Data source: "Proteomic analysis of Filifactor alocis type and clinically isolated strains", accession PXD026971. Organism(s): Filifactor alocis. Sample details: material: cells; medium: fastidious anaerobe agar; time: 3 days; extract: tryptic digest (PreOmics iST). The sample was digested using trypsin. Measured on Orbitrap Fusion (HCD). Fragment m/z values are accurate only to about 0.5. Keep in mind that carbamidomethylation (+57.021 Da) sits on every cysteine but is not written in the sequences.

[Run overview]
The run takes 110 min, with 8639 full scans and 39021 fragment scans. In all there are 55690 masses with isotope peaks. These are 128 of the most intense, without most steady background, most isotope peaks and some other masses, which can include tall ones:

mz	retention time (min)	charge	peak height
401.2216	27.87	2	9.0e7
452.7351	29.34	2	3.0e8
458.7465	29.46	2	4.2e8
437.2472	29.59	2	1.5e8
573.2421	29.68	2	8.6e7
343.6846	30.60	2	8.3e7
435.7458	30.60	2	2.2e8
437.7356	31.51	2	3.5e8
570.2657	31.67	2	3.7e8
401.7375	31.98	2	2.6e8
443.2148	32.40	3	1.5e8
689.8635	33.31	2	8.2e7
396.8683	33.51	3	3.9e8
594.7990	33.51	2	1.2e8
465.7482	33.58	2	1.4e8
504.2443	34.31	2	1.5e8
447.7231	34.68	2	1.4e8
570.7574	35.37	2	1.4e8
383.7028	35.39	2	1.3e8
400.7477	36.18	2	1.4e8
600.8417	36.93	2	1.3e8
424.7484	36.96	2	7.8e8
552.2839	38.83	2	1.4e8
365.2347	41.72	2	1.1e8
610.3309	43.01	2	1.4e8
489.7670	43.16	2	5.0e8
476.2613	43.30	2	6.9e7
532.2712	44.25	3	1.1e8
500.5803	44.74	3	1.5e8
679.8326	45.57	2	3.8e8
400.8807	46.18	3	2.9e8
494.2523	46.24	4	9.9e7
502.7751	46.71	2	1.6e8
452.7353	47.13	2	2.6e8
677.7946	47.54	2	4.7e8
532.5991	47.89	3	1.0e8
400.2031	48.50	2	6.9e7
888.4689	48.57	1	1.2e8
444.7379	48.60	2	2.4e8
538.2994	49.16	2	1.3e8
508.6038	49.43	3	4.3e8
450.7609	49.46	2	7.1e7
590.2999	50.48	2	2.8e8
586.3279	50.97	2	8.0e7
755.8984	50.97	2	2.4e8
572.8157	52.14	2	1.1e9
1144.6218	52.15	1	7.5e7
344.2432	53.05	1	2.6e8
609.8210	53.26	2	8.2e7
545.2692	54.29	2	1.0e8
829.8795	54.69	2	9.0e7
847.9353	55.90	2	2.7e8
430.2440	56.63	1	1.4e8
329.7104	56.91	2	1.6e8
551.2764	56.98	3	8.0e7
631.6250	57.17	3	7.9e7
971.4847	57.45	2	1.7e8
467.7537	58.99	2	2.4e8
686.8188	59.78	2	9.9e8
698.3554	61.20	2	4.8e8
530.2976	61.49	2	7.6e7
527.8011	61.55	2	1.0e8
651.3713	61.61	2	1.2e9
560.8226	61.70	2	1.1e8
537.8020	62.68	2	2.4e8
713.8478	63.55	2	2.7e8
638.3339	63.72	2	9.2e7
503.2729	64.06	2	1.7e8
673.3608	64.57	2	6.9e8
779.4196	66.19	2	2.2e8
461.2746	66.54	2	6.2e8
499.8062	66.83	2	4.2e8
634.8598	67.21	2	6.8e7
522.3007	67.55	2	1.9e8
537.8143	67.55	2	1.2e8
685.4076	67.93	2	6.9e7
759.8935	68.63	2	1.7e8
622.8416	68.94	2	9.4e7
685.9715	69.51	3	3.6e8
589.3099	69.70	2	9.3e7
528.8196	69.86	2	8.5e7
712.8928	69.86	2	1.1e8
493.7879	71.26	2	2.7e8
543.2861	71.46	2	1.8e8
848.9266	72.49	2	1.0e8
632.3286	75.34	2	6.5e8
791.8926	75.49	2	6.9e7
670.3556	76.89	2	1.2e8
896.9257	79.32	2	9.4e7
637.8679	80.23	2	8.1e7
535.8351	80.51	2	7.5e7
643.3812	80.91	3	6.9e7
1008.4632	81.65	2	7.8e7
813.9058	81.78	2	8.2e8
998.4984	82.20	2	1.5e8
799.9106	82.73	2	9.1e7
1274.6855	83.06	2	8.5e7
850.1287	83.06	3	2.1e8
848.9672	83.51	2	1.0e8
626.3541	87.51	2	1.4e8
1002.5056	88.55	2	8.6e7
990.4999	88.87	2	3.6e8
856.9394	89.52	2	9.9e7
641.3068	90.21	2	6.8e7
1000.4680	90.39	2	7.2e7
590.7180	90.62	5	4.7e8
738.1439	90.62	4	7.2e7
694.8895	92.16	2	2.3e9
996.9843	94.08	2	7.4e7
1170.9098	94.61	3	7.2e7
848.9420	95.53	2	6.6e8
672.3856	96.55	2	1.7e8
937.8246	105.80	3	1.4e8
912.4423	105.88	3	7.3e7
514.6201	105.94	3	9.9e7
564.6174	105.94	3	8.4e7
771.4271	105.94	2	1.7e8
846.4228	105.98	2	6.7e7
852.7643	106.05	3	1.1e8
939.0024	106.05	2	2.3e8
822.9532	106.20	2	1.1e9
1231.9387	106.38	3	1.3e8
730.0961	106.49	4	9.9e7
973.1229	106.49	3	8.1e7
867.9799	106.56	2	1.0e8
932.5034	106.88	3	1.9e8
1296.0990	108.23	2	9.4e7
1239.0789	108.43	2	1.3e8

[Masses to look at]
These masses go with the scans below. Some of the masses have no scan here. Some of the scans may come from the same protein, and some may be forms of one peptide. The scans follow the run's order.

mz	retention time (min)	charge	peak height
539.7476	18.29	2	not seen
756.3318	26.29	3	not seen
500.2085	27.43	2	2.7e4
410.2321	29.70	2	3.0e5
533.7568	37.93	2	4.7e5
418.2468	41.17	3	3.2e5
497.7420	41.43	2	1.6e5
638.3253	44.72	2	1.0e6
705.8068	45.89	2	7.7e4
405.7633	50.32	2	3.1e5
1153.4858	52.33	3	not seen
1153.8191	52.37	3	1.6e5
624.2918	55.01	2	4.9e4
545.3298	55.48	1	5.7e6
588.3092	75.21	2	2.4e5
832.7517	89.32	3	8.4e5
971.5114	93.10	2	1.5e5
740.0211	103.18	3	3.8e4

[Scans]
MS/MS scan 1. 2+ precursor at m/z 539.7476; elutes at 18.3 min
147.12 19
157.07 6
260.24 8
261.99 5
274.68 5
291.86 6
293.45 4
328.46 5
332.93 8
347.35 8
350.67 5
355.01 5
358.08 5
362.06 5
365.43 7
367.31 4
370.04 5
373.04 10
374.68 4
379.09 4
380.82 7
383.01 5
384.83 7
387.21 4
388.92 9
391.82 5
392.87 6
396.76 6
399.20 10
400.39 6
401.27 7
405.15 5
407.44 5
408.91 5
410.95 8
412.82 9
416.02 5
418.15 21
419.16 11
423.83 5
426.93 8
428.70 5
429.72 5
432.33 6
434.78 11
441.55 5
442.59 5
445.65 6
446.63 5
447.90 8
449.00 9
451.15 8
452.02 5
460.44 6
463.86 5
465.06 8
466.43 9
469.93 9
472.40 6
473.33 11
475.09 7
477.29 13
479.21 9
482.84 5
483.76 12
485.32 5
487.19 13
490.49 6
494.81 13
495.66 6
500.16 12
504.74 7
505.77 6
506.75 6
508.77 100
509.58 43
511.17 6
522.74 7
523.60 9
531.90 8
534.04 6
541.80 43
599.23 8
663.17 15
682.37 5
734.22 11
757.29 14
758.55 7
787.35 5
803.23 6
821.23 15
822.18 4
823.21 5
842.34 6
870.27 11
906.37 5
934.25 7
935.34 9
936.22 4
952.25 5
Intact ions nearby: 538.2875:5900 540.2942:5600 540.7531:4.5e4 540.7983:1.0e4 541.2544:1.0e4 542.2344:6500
Possible sequences: unidentified

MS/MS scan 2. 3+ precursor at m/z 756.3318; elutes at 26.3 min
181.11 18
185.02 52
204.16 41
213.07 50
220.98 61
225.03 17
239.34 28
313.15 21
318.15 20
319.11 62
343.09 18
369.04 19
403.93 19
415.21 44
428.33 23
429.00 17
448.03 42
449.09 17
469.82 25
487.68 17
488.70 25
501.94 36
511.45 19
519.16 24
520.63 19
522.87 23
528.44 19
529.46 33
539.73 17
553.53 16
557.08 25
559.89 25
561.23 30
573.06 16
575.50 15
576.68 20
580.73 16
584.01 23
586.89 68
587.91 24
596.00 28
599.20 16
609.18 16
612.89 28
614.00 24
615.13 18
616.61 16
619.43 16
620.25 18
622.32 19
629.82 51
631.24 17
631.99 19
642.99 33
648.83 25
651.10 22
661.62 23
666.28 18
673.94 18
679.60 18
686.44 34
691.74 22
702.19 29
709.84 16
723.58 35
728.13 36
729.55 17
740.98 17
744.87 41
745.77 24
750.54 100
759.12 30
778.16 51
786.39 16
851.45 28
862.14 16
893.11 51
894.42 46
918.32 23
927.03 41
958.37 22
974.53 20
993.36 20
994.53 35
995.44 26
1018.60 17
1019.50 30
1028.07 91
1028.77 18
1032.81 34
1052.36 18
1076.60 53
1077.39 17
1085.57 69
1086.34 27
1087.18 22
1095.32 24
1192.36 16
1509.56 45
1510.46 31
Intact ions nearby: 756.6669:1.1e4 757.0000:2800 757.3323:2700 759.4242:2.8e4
Possible sequences:
1) PDSDSQKPTTDTTDSGSVEDGK (prob. 99%)
From: Uncharacterized protein (HMPREF0389_01339, D6GTA1)
Annotation:
185.02	a2
204.16	y2
213.07	b2
319.11	y3
415.21	b4
428.33	b8^2
448.03	y4
449.09	y4+i
501.94	b5
529.46	b10^2
586.89	b11^2
750.54	parent-H2O^3
778.16	y8
893.11	y9
927.03	y18^2
994.53	y10
995.44	y10+i
1028.07	y20^2
1032.81	b20^2
1085.57	y21^2
1095.32	y11
1509.56	y15
1510.46	y15+i

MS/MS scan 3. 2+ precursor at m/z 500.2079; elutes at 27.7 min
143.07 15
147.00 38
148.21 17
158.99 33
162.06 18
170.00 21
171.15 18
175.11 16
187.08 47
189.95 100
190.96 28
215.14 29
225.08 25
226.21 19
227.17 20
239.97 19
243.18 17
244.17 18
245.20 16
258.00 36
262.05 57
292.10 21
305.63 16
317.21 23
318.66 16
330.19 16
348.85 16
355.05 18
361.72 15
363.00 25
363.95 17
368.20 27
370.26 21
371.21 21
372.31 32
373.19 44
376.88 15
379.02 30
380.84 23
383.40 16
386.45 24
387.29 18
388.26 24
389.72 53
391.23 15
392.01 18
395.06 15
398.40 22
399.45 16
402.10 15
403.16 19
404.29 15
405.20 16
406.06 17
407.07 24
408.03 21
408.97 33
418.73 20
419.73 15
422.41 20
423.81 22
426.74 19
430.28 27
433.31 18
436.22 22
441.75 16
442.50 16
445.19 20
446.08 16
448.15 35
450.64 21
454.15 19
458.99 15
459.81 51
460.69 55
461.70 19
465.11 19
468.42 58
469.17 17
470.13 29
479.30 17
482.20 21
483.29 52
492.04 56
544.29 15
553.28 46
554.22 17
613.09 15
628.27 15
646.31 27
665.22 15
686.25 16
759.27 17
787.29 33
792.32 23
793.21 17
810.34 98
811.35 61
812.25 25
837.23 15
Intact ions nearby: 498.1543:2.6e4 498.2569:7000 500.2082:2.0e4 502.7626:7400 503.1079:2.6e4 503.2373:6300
Possible sequences:
1) (+42.01)-M(+15.99)EQYQDK (prob. 60%)
2) other (prob. 40%)
From: ABC transporter, ATP-binding protein (HMPREF0389_01651, D6GU61), if the peptide is right
Annotation:
147.00	y1
162.06	a1
189.95	b1
262.05	y2
553.28	y4
554.22	y4+i
792.32	y6-H2O
810.34	y6
811.35	y6+i

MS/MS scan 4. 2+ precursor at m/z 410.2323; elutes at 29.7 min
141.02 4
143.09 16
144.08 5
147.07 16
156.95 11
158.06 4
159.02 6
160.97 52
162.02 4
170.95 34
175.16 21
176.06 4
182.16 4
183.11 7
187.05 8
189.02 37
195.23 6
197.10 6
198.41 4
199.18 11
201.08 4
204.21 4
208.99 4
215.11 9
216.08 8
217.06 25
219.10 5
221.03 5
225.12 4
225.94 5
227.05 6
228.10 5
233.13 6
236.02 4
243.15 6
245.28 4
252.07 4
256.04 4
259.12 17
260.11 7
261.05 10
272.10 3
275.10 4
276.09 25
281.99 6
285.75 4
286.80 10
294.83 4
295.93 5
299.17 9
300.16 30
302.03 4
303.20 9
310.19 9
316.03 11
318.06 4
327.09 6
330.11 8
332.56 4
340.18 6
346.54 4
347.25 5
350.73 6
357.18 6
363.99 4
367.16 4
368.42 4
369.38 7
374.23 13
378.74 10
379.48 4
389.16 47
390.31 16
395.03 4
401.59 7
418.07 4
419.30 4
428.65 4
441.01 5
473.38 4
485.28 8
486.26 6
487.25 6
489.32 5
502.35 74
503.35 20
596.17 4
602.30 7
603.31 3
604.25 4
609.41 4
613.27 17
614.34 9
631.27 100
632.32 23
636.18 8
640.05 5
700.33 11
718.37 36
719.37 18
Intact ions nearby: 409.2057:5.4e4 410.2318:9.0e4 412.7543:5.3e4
Possible sequences:
1) TSELITR (prob. 90%)
From: ABC transporter, ATP-binding protein (HMPREF0389_01651, D6GU61)
Annotation:
156.95	y1-H2O
160.97	a2
170.95	b2-H2O
175.16	y1
189.02	b2
259.12	y2-NH3
276.09	y2
300.16	b3-H2O
318.06	b3
389.16	y3
390.31	y3+i
485.28	y4-NH3
502.35	y4
503.35	y4+i
613.27	y5-H2O
631.27	y5
632.32	y5+i
700.33	y6-H2O
718.37	y6
719.37	y6+i

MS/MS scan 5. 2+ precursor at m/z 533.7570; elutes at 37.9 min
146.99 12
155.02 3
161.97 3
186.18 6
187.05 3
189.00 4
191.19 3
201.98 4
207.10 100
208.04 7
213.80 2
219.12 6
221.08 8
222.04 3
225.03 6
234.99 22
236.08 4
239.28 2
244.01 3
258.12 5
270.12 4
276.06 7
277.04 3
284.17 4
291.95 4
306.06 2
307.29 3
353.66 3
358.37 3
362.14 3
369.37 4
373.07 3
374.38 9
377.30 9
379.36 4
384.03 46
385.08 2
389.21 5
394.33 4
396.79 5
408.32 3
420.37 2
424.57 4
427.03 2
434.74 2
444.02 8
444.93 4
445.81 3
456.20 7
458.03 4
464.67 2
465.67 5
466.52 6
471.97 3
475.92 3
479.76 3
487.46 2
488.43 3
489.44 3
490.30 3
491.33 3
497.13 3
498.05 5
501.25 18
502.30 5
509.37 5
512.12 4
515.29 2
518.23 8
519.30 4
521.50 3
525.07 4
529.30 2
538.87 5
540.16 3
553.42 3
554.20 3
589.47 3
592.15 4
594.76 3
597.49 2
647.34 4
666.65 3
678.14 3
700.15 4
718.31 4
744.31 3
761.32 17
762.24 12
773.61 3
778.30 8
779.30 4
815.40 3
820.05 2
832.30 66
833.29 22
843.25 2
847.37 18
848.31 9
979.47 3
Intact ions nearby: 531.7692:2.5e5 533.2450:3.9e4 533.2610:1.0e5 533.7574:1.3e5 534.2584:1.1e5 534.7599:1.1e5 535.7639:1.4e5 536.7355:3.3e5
Possible sequences:
1) SFANEEIEK (prob. 99%)
From: ABC transporter, ATP-binding protein (HMPREF0389_01651, D6GU61)
Annotation:
146.99	y1
207.10	a2
234.99	b2
276.06	y2
306.06	b3
389.21	y3
501.25	y4-NH3
502.30	y4-NH3+i
518.23	y4
678.14	b6
761.32	y6
832.30	y7
833.29	y7+i
979.47	y8

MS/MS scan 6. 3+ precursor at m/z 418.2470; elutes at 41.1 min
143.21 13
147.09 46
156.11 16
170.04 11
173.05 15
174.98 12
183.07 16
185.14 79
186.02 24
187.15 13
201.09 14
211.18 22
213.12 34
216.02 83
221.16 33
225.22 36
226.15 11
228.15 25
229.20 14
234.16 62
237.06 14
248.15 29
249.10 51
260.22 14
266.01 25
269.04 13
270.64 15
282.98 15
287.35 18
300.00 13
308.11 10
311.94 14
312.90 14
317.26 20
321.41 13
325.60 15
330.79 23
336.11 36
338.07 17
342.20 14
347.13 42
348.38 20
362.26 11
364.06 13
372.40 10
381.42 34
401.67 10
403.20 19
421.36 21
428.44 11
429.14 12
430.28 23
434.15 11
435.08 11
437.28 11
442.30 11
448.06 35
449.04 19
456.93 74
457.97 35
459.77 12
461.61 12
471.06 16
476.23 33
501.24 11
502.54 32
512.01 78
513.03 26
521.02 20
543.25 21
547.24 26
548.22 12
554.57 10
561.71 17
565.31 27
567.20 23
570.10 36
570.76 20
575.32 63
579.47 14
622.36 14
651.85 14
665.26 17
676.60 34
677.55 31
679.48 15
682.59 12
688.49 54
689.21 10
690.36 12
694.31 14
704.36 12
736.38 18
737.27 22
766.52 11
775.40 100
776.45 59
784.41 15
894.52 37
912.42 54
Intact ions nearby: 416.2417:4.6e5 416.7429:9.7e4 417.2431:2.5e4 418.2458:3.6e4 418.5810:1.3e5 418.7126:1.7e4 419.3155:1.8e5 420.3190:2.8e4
Possible sequences:
1) IVQHSLVELSK (prob. 99%)
From: ABC transporter, ATP-binding protein (HMPREF0389_01651, D6GU61)
Annotation:
147.09	y1
185.14	a2
213.12	b2
234.16	y2
347.13	y3
456.93	y8^2
476.23	y4
521.02	y9^2
565.31	b5
570.10	y10^2
575.32	y5
688.49	y6
775.40	y7
776.45	y7+i
912.42	y8

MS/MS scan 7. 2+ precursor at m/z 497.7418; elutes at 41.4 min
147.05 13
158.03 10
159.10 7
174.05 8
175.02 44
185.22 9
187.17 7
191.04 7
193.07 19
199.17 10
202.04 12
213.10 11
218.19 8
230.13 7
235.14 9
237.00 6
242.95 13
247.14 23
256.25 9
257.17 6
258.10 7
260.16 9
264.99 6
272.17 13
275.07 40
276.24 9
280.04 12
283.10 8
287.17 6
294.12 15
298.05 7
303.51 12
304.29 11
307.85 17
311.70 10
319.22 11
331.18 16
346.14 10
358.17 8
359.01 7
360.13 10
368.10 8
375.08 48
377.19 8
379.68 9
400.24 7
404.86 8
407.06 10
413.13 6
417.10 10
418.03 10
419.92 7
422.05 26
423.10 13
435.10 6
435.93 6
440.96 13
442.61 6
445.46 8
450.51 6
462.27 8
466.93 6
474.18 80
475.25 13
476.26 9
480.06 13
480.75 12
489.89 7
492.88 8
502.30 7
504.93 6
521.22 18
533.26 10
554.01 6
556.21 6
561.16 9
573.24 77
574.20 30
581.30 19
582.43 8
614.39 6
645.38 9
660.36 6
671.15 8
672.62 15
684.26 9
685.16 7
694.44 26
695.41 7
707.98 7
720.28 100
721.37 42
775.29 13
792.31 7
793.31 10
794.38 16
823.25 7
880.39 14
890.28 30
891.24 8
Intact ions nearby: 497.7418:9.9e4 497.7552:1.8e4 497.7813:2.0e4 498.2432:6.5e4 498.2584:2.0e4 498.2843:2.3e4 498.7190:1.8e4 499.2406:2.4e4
Possible sequences:
1) NCFVVAER (prob. 99%)
From: Probable septum site-determining protein MinC (minC, D6GSJ6)
Annotation:
158.03	y1-NH3
175.02	y1
258.10	b2-NH3
275.07	b2
358.17	y3-NH3
375.08	y3
422.05	b3
474.18	y4
475.25	y4+i
521.22	b4
556.21	y5-NH3
573.24	y5
574.20	y5+i
720.28	y6
721.37	y6+i
792.31	a7
880.39	y7

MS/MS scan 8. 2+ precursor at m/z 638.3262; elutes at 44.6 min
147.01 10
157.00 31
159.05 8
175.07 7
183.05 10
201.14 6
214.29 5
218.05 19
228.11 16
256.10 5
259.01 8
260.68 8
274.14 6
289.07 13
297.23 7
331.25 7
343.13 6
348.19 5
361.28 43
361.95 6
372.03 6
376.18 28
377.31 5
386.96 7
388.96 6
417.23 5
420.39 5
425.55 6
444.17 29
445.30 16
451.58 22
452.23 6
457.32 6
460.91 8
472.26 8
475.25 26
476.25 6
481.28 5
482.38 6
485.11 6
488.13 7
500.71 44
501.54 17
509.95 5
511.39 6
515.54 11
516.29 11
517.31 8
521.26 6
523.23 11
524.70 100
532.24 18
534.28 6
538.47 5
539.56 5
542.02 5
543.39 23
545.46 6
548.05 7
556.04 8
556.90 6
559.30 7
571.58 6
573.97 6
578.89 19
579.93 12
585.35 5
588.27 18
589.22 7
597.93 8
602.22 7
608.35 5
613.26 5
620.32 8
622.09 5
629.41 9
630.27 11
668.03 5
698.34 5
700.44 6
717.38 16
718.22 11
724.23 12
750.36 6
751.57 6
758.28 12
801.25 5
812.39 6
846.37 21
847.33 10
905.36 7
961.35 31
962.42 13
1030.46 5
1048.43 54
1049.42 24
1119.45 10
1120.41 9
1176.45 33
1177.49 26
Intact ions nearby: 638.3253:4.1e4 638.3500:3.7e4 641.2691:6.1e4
Possible sequences:
1) VGASDEEIVSAAK (prob. 99%)
From: ABC transporter, ATP-binding protein (HMPREF0389_01651, D6GU61)
Annotation:
147.01	y1
157.00	b2
201.14	y2-NH3
218.05	y2
228.11	b3
289.07	y3
376.18	y4
377.31	y4+i
475.25	y5
476.25	y5+i
524.70	y10^2
559.30	b6
588.27	y6
589.22	y6+i
629.41	parent-H2O^2
717.38	y7
801.25	b8
846.37	y8
847.33	y8+i
961.35	y9
962.42	y9+i
1048.43	y10
1049.42	y10+i
1119.45	y11
1176.45	y12
1177.49	y12+i

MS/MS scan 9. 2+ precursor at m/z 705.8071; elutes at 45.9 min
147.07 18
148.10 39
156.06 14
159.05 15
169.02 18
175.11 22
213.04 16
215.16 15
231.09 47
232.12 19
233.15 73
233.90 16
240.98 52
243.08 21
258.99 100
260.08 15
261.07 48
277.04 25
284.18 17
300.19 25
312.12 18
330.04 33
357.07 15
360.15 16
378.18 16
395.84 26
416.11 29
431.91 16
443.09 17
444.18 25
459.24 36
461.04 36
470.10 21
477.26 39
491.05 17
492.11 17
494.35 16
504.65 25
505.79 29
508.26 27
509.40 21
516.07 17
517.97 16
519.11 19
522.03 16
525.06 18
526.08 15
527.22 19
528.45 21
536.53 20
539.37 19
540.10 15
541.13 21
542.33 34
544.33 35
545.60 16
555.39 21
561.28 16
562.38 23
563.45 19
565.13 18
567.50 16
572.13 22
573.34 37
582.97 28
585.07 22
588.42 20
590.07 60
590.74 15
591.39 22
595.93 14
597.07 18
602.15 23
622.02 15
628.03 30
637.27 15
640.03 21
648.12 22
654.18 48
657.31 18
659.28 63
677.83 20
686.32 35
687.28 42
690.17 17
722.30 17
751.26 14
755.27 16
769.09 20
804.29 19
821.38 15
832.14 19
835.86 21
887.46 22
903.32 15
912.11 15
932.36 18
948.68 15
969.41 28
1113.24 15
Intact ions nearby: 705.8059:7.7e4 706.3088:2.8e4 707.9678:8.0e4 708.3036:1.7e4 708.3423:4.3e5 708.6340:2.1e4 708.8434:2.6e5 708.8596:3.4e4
Possible sequences:
1) M(+15.99)ISELNQNSTEE (prob. 99%)
From: Ribosome-binding factor A (rbfA, D6GRX3)
Annotation:
148.10	y1
233.15	a2
243.08	b2-H2O
261.07	b2
277.04	y2
330.04	b3-H2O
360.15	y3-H2O
378.18	y3
459.24	b4-H2O
477.26	b4
572.13	b5-H2O
590.07	b5
686.32	b6-H2O
821.38	y7

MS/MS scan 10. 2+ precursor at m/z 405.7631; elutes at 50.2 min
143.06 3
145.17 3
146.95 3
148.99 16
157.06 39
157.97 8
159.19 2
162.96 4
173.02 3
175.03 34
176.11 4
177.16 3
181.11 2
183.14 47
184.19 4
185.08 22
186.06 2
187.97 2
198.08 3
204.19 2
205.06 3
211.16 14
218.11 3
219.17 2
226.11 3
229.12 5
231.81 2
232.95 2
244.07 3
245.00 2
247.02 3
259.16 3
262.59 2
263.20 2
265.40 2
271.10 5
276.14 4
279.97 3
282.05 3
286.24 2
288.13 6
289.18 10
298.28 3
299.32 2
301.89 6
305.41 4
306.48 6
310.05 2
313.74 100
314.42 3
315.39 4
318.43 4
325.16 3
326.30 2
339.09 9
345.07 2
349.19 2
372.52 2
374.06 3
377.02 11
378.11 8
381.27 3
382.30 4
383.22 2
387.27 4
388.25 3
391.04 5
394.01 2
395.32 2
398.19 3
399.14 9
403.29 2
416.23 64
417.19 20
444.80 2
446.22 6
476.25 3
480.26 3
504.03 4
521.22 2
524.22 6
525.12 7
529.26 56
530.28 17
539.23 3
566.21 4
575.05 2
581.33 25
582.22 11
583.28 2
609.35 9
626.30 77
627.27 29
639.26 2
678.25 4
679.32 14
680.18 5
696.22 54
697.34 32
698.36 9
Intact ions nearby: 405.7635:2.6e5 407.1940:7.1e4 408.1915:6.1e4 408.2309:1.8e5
Possible sequences:
1) LAPIQLR (prob. 99%)
From: Probable septum site-determining protein MinC (minC, D6GSJ6)
Annotation:
157.06	a2
175.03	y1
185.08	b2
271.10	y2-NH3
282.05	b3
288.13	y2
313.74	y5^2
398.19	y3-H2O
399.14	y3-NH3
416.23	y3
417.19	y3+i
529.26	y4
530.28	y4+i
609.35	y5-NH3
626.30	y5
627.27	y5+i
679.32	y6-H2O
680.18	y6-H2O+i
697.34	y6
698.36	y6+i

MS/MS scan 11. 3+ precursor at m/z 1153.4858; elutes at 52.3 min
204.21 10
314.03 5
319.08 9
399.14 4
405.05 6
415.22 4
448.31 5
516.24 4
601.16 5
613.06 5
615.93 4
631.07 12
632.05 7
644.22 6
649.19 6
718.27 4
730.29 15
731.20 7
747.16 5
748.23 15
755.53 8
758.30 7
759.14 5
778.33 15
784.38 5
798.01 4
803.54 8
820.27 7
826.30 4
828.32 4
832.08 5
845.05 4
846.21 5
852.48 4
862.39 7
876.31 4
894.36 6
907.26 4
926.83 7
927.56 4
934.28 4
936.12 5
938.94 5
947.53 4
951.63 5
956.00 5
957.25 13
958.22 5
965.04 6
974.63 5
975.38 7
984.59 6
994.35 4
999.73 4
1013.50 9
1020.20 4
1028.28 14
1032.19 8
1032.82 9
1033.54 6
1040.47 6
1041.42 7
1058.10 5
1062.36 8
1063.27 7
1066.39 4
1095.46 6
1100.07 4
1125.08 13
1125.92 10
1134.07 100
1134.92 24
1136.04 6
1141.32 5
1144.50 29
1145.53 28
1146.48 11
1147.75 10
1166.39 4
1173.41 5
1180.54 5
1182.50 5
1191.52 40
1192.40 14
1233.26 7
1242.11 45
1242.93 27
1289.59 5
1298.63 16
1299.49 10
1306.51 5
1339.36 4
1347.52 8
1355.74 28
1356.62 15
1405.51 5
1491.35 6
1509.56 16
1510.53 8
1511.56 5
Possible sequences:
1) EDSSDN(+0.98)VNITDPDSDSQKPTTDTTDSGSVEDGK picked at isotope +1 (prob. 90%)
From: Uncharacterized protein (HMPREF0389_01339, D6GTA1)
Annotation:
204.21	y2
314.03	b3-H2O
319.08	y3
448.31	y4
516.24	b5-H2O
631.07	b6-H2O
649.19	b6
730.29	b7-H2O
748.23	b7
755.53	y15^2
778.33	y8
862.39	b8
876.31	y9-NH3
957.25	b9-H2O
958.22	b9-H2O+i
984.59	y19^2
994.35	y10
1028.28	y20^2
1095.46	y11
1134.07	y22^2
1191.52	b11 or y23^2
1242.11	y24^2
1298.63	y25^2
1355.74	y26^2
1509.56	y15
1510.53	y15+i

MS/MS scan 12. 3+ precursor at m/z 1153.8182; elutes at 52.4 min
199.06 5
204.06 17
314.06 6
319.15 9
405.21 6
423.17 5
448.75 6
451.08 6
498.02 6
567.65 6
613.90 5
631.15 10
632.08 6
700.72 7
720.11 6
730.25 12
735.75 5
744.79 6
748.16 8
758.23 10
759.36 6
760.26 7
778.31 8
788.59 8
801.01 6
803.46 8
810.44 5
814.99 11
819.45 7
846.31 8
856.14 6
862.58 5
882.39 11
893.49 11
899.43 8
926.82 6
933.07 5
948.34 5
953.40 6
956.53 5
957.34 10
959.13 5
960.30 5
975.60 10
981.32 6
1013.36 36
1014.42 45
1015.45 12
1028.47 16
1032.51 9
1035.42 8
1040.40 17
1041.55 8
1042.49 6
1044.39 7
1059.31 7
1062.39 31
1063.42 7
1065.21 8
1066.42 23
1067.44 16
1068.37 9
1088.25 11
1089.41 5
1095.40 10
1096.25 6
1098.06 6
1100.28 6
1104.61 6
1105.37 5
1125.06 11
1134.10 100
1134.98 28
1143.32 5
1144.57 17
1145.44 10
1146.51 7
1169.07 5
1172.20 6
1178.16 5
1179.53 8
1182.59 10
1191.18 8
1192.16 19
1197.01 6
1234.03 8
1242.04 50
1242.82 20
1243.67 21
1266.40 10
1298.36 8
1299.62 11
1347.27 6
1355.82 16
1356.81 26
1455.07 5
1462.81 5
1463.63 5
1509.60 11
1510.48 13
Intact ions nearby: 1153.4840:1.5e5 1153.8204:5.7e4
Possible sequences:
1) EDSSDN(+0.98)VNITDPDSDSQKPTTDTTDSGSVEDGK picked at isotope +2 (prob. 85%)
2) other (prob. 15%)
From: Uncharacterized protein (HMPREF0389_01339, D6GTA1)
Annotation:
204.06	y2
314.06	b3-H2O
319.15	y3
631.15	b6-H2O
730.25	b7-H2O
748.16	b7
760.26	y8-H2O
778.31	y8
803.46	b15^2
819.45	y16^2
893.49	y9
926.82	y18^2
957.34	b9-H2O
1095.40	y11
1096.25	y11+i
1134.10	y22^2
1242.04	y24^2
1355.82	y26^2
1462.81	y28^2
1509.60	y15
1510.48	y15+i

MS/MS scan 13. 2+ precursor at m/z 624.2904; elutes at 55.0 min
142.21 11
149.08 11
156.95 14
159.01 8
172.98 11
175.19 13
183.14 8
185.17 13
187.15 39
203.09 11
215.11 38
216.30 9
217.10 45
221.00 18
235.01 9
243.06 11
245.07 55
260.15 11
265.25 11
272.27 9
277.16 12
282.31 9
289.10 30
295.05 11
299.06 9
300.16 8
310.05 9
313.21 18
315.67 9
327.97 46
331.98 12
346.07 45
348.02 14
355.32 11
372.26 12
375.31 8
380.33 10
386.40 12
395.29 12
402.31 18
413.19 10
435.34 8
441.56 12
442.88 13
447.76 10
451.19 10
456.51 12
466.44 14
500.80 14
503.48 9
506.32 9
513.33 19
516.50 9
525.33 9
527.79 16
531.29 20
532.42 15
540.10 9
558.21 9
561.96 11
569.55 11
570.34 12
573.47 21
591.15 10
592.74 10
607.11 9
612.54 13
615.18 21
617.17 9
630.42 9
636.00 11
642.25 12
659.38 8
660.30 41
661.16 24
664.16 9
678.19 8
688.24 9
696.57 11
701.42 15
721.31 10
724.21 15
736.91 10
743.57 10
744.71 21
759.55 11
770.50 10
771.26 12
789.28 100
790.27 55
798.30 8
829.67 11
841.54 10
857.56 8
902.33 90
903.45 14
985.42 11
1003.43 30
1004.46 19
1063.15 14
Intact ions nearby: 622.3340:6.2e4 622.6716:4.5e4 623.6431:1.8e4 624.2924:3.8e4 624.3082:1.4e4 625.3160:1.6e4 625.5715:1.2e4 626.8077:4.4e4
Possible sequences:
1) DETLEEEINR (prob. 99%)
From: Probable septum site-determining protein MinC (minC, D6GSJ6)
Annotation:
175.19	y1
217.10	a2
245.07	b2
289.10	y2
327.97	b3-H2O
346.07	b3
395.29	y6^2
402.31	y3
531.29	y4
615.18	parent-H2O^2
642.25	y5-H2O
660.30	y5
789.28	y6
790.27	y6+i
902.33	y7
903.45	y7+i
985.42	y8-H2O
1003.43	y8
1004.46	y8+i

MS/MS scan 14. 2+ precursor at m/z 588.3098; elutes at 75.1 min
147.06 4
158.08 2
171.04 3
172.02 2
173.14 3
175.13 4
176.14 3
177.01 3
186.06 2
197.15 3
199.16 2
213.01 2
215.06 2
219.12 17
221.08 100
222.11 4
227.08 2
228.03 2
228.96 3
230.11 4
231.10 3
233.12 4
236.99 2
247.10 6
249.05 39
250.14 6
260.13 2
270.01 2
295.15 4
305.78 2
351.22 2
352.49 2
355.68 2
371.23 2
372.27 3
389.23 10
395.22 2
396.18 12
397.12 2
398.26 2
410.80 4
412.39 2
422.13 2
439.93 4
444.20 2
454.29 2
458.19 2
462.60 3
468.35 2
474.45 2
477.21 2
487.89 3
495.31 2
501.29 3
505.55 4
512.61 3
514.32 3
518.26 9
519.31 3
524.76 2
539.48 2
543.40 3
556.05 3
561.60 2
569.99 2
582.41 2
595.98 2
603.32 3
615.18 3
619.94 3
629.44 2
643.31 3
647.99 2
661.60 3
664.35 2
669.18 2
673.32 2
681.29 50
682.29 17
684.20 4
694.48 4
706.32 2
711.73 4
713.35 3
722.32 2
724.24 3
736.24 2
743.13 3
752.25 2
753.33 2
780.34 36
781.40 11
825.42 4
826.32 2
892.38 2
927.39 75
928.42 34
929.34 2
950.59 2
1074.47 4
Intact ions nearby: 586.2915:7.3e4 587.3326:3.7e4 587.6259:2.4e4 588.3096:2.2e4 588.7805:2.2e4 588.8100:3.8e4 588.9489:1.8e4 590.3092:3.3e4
Possible sequences:
1) TFFVYETLR (prob. 99%)
From: Probable septum site-determining protein MinC (minC, D6GSJ6)
Annotation:
175.13	y1
221.08	a2
249.05	b2
389.23	y3
396.18	b3
397.12	b3+i
477.21	b4-H2O
495.31	b4
518.26	y4
519.31	y4+i
681.29	y5
682.29	y5+i
780.34	y6
781.40	y6+i
927.39	y7
928.42	y7+i
1074.47	y8

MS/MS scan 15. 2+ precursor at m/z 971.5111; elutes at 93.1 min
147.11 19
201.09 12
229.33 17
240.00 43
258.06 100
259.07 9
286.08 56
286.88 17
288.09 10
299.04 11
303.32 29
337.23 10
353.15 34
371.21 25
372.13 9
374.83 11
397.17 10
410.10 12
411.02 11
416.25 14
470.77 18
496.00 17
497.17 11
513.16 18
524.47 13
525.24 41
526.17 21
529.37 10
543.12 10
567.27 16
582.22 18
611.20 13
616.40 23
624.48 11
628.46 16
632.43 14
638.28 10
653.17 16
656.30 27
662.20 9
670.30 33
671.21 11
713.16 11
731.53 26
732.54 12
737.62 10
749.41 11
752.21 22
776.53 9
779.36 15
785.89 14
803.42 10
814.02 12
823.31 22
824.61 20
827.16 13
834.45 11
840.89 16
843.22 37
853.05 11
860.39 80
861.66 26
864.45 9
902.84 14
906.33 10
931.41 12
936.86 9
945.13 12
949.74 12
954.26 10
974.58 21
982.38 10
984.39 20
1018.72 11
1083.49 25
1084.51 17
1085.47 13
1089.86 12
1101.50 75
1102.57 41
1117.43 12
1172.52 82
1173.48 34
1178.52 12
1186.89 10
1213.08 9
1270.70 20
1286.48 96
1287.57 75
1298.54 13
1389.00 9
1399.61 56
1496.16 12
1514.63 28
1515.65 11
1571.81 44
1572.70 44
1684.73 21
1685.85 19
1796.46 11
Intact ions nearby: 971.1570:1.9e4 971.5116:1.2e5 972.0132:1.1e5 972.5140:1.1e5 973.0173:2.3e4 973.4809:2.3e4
Possible sequences:
1) EQIGDLNAQLEDSLLGVK (prob. 99%)
From: ABC transporter, ATP-binding protein (HMPREF0389_01651, D6GU61)
Annotation:
147.11	y1
240.00	b2-H2O
258.06	b2
286.08	y3-NH3
303.32	y3
353.15	b3-H2O
371.21	b3
410.10	b4-H2O
416.25	y4
525.24	b5-H2O
529.37	y5
543.12	b5
616.40	y6
638.28	b6-H2O
656.30	b6
731.53	y7
732.54	y7+i
752.21	b7-H2O
823.31	b8-H2O
843.22	y16^2
860.39	y8
1101.50	y10
1102.57	y10+i
1172.52	y11
1173.48	y11+i
1286.48	y12
1287.57	y12+i
1399.61	y13
1514.63	y14
1515.65	y14+i
1571.81	y15
1572.70	y15+i
1684.73	y16
1685.85	y16+i

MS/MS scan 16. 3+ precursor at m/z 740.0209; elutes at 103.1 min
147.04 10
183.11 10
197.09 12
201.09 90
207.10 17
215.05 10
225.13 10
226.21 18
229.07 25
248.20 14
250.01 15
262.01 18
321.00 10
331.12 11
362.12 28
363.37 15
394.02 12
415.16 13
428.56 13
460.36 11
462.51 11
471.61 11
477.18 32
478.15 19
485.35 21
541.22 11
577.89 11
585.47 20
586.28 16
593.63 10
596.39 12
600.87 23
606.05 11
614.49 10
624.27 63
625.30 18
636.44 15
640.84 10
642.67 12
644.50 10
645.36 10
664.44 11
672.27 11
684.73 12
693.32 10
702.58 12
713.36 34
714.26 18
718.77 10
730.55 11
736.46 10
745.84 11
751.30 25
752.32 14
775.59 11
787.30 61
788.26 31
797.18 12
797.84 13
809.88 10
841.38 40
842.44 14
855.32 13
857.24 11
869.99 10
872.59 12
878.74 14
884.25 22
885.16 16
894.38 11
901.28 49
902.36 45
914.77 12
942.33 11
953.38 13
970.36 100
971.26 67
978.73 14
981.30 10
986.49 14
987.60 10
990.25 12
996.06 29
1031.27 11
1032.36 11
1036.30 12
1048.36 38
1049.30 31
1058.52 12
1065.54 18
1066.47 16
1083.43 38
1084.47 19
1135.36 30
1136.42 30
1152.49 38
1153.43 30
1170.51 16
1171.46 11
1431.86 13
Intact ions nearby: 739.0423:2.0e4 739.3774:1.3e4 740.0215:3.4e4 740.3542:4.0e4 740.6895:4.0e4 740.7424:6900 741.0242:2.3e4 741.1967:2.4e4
Possible sequences:
1) DLFSHLQELSFNYFDNTK (prob. 99%)
From: ABC transporter, ATP-binding protein (HMPREF0389_01651, D6GU61)
Annotation:
147.04	y1
201.09	a2
229.07	b2
248.20	y2
362.12	y3
477.18	y4
624.27	y5
625.30	y5+i
713.36	b6
714.26	b6+i
787.30	y6
788.26	y6+i
797.84	b13^2
809.88	y13^2
841.38	b7
842.44	b7+i
901.28	y7
953.38	b8-NH3
970.36	b8
971.26	b8+i
1048.36	y8
1049.30	y8+i
1083.43	b9
1084.47	b9+i
1135.36	y9
1152.49	b10-H2O
1153.43	b10-H2O+i
1170.51	b10
1171.46	b10+i

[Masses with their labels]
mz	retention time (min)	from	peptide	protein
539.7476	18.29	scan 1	unknown	-
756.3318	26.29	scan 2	PDSDSQKPTTDTTDSGSVEDGK	Uncharacterized protein (D6GTA1)
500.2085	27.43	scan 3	(+42.01)-M(+15.99)EQYQDK (uncertain)	ABC transporter, ATP-binding protein (D6GU61), if the peptide is right
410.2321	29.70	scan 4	TSELITR	ABC transporter, ATP-binding protein (D6GU61)
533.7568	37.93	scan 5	SFANEEIEK	ABC transporter, ATP-binding protein (D6GU61)
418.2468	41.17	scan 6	IVQHSLVELSK	ABC transporter, ATP-binding protein (D6GU61)
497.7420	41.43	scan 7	NCFVVAER	minC
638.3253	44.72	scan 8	VGASDEEIVSAAK	ABC transporter, ATP-binding protein (D6GU61)
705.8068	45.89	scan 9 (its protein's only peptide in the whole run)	M(+15.99)ISELNQNSTEE	rbfA (rests on one peptide)
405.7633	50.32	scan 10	LAPIQLR	minC
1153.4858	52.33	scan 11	EDSSDN(+0.98)VNITDPDSDSQKPTTDTTDSGSVEDGK picked at isotope +1	Uncharacterized protein (D6GTA1)
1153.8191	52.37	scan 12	EDSSDN(+0.98)VNITDPDSDSQKPTTDTTDSGSVEDGK picked at isotope +2	Uncharacterized protein (D6GTA1)
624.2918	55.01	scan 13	DETLEEEINR	minC
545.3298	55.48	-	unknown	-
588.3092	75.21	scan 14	TFFVYETLR	minC
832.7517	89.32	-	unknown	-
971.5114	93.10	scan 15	EQIGDLNAQLEDSLLGVK	ABC transporter, ATP-binding protein (D6GU61)
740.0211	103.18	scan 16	DLFSHLQELSFNYFDNTK	ABC transporter, ATP-binding protein (D6GU61)

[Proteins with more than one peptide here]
- Scans 2, 11 and 12: 2 peptides of Uncharacterized protein (HMPREF0389_01339, D6GTA1). These scans cover residues 40-72 of its 191 residues.
- Scans 4, 5, 6, 8, 15 and 16: 6 peptides of ABC transporter, ATP-binding protein (HMPREF0389_01651, D6GU61). These scans cover residues 10-16, 107-124, 202-219, 223-231, 448-460 and 523-533 of its 593 residues. Scan 3 may belong here too.
- Scans 7, 10, 13 and 14: 4 peptides of Probable septum site-determining protein MinC (minC, D6GSJ6). These scans cover residues 91-100, 131-139 and 187-201 of its 238 residues.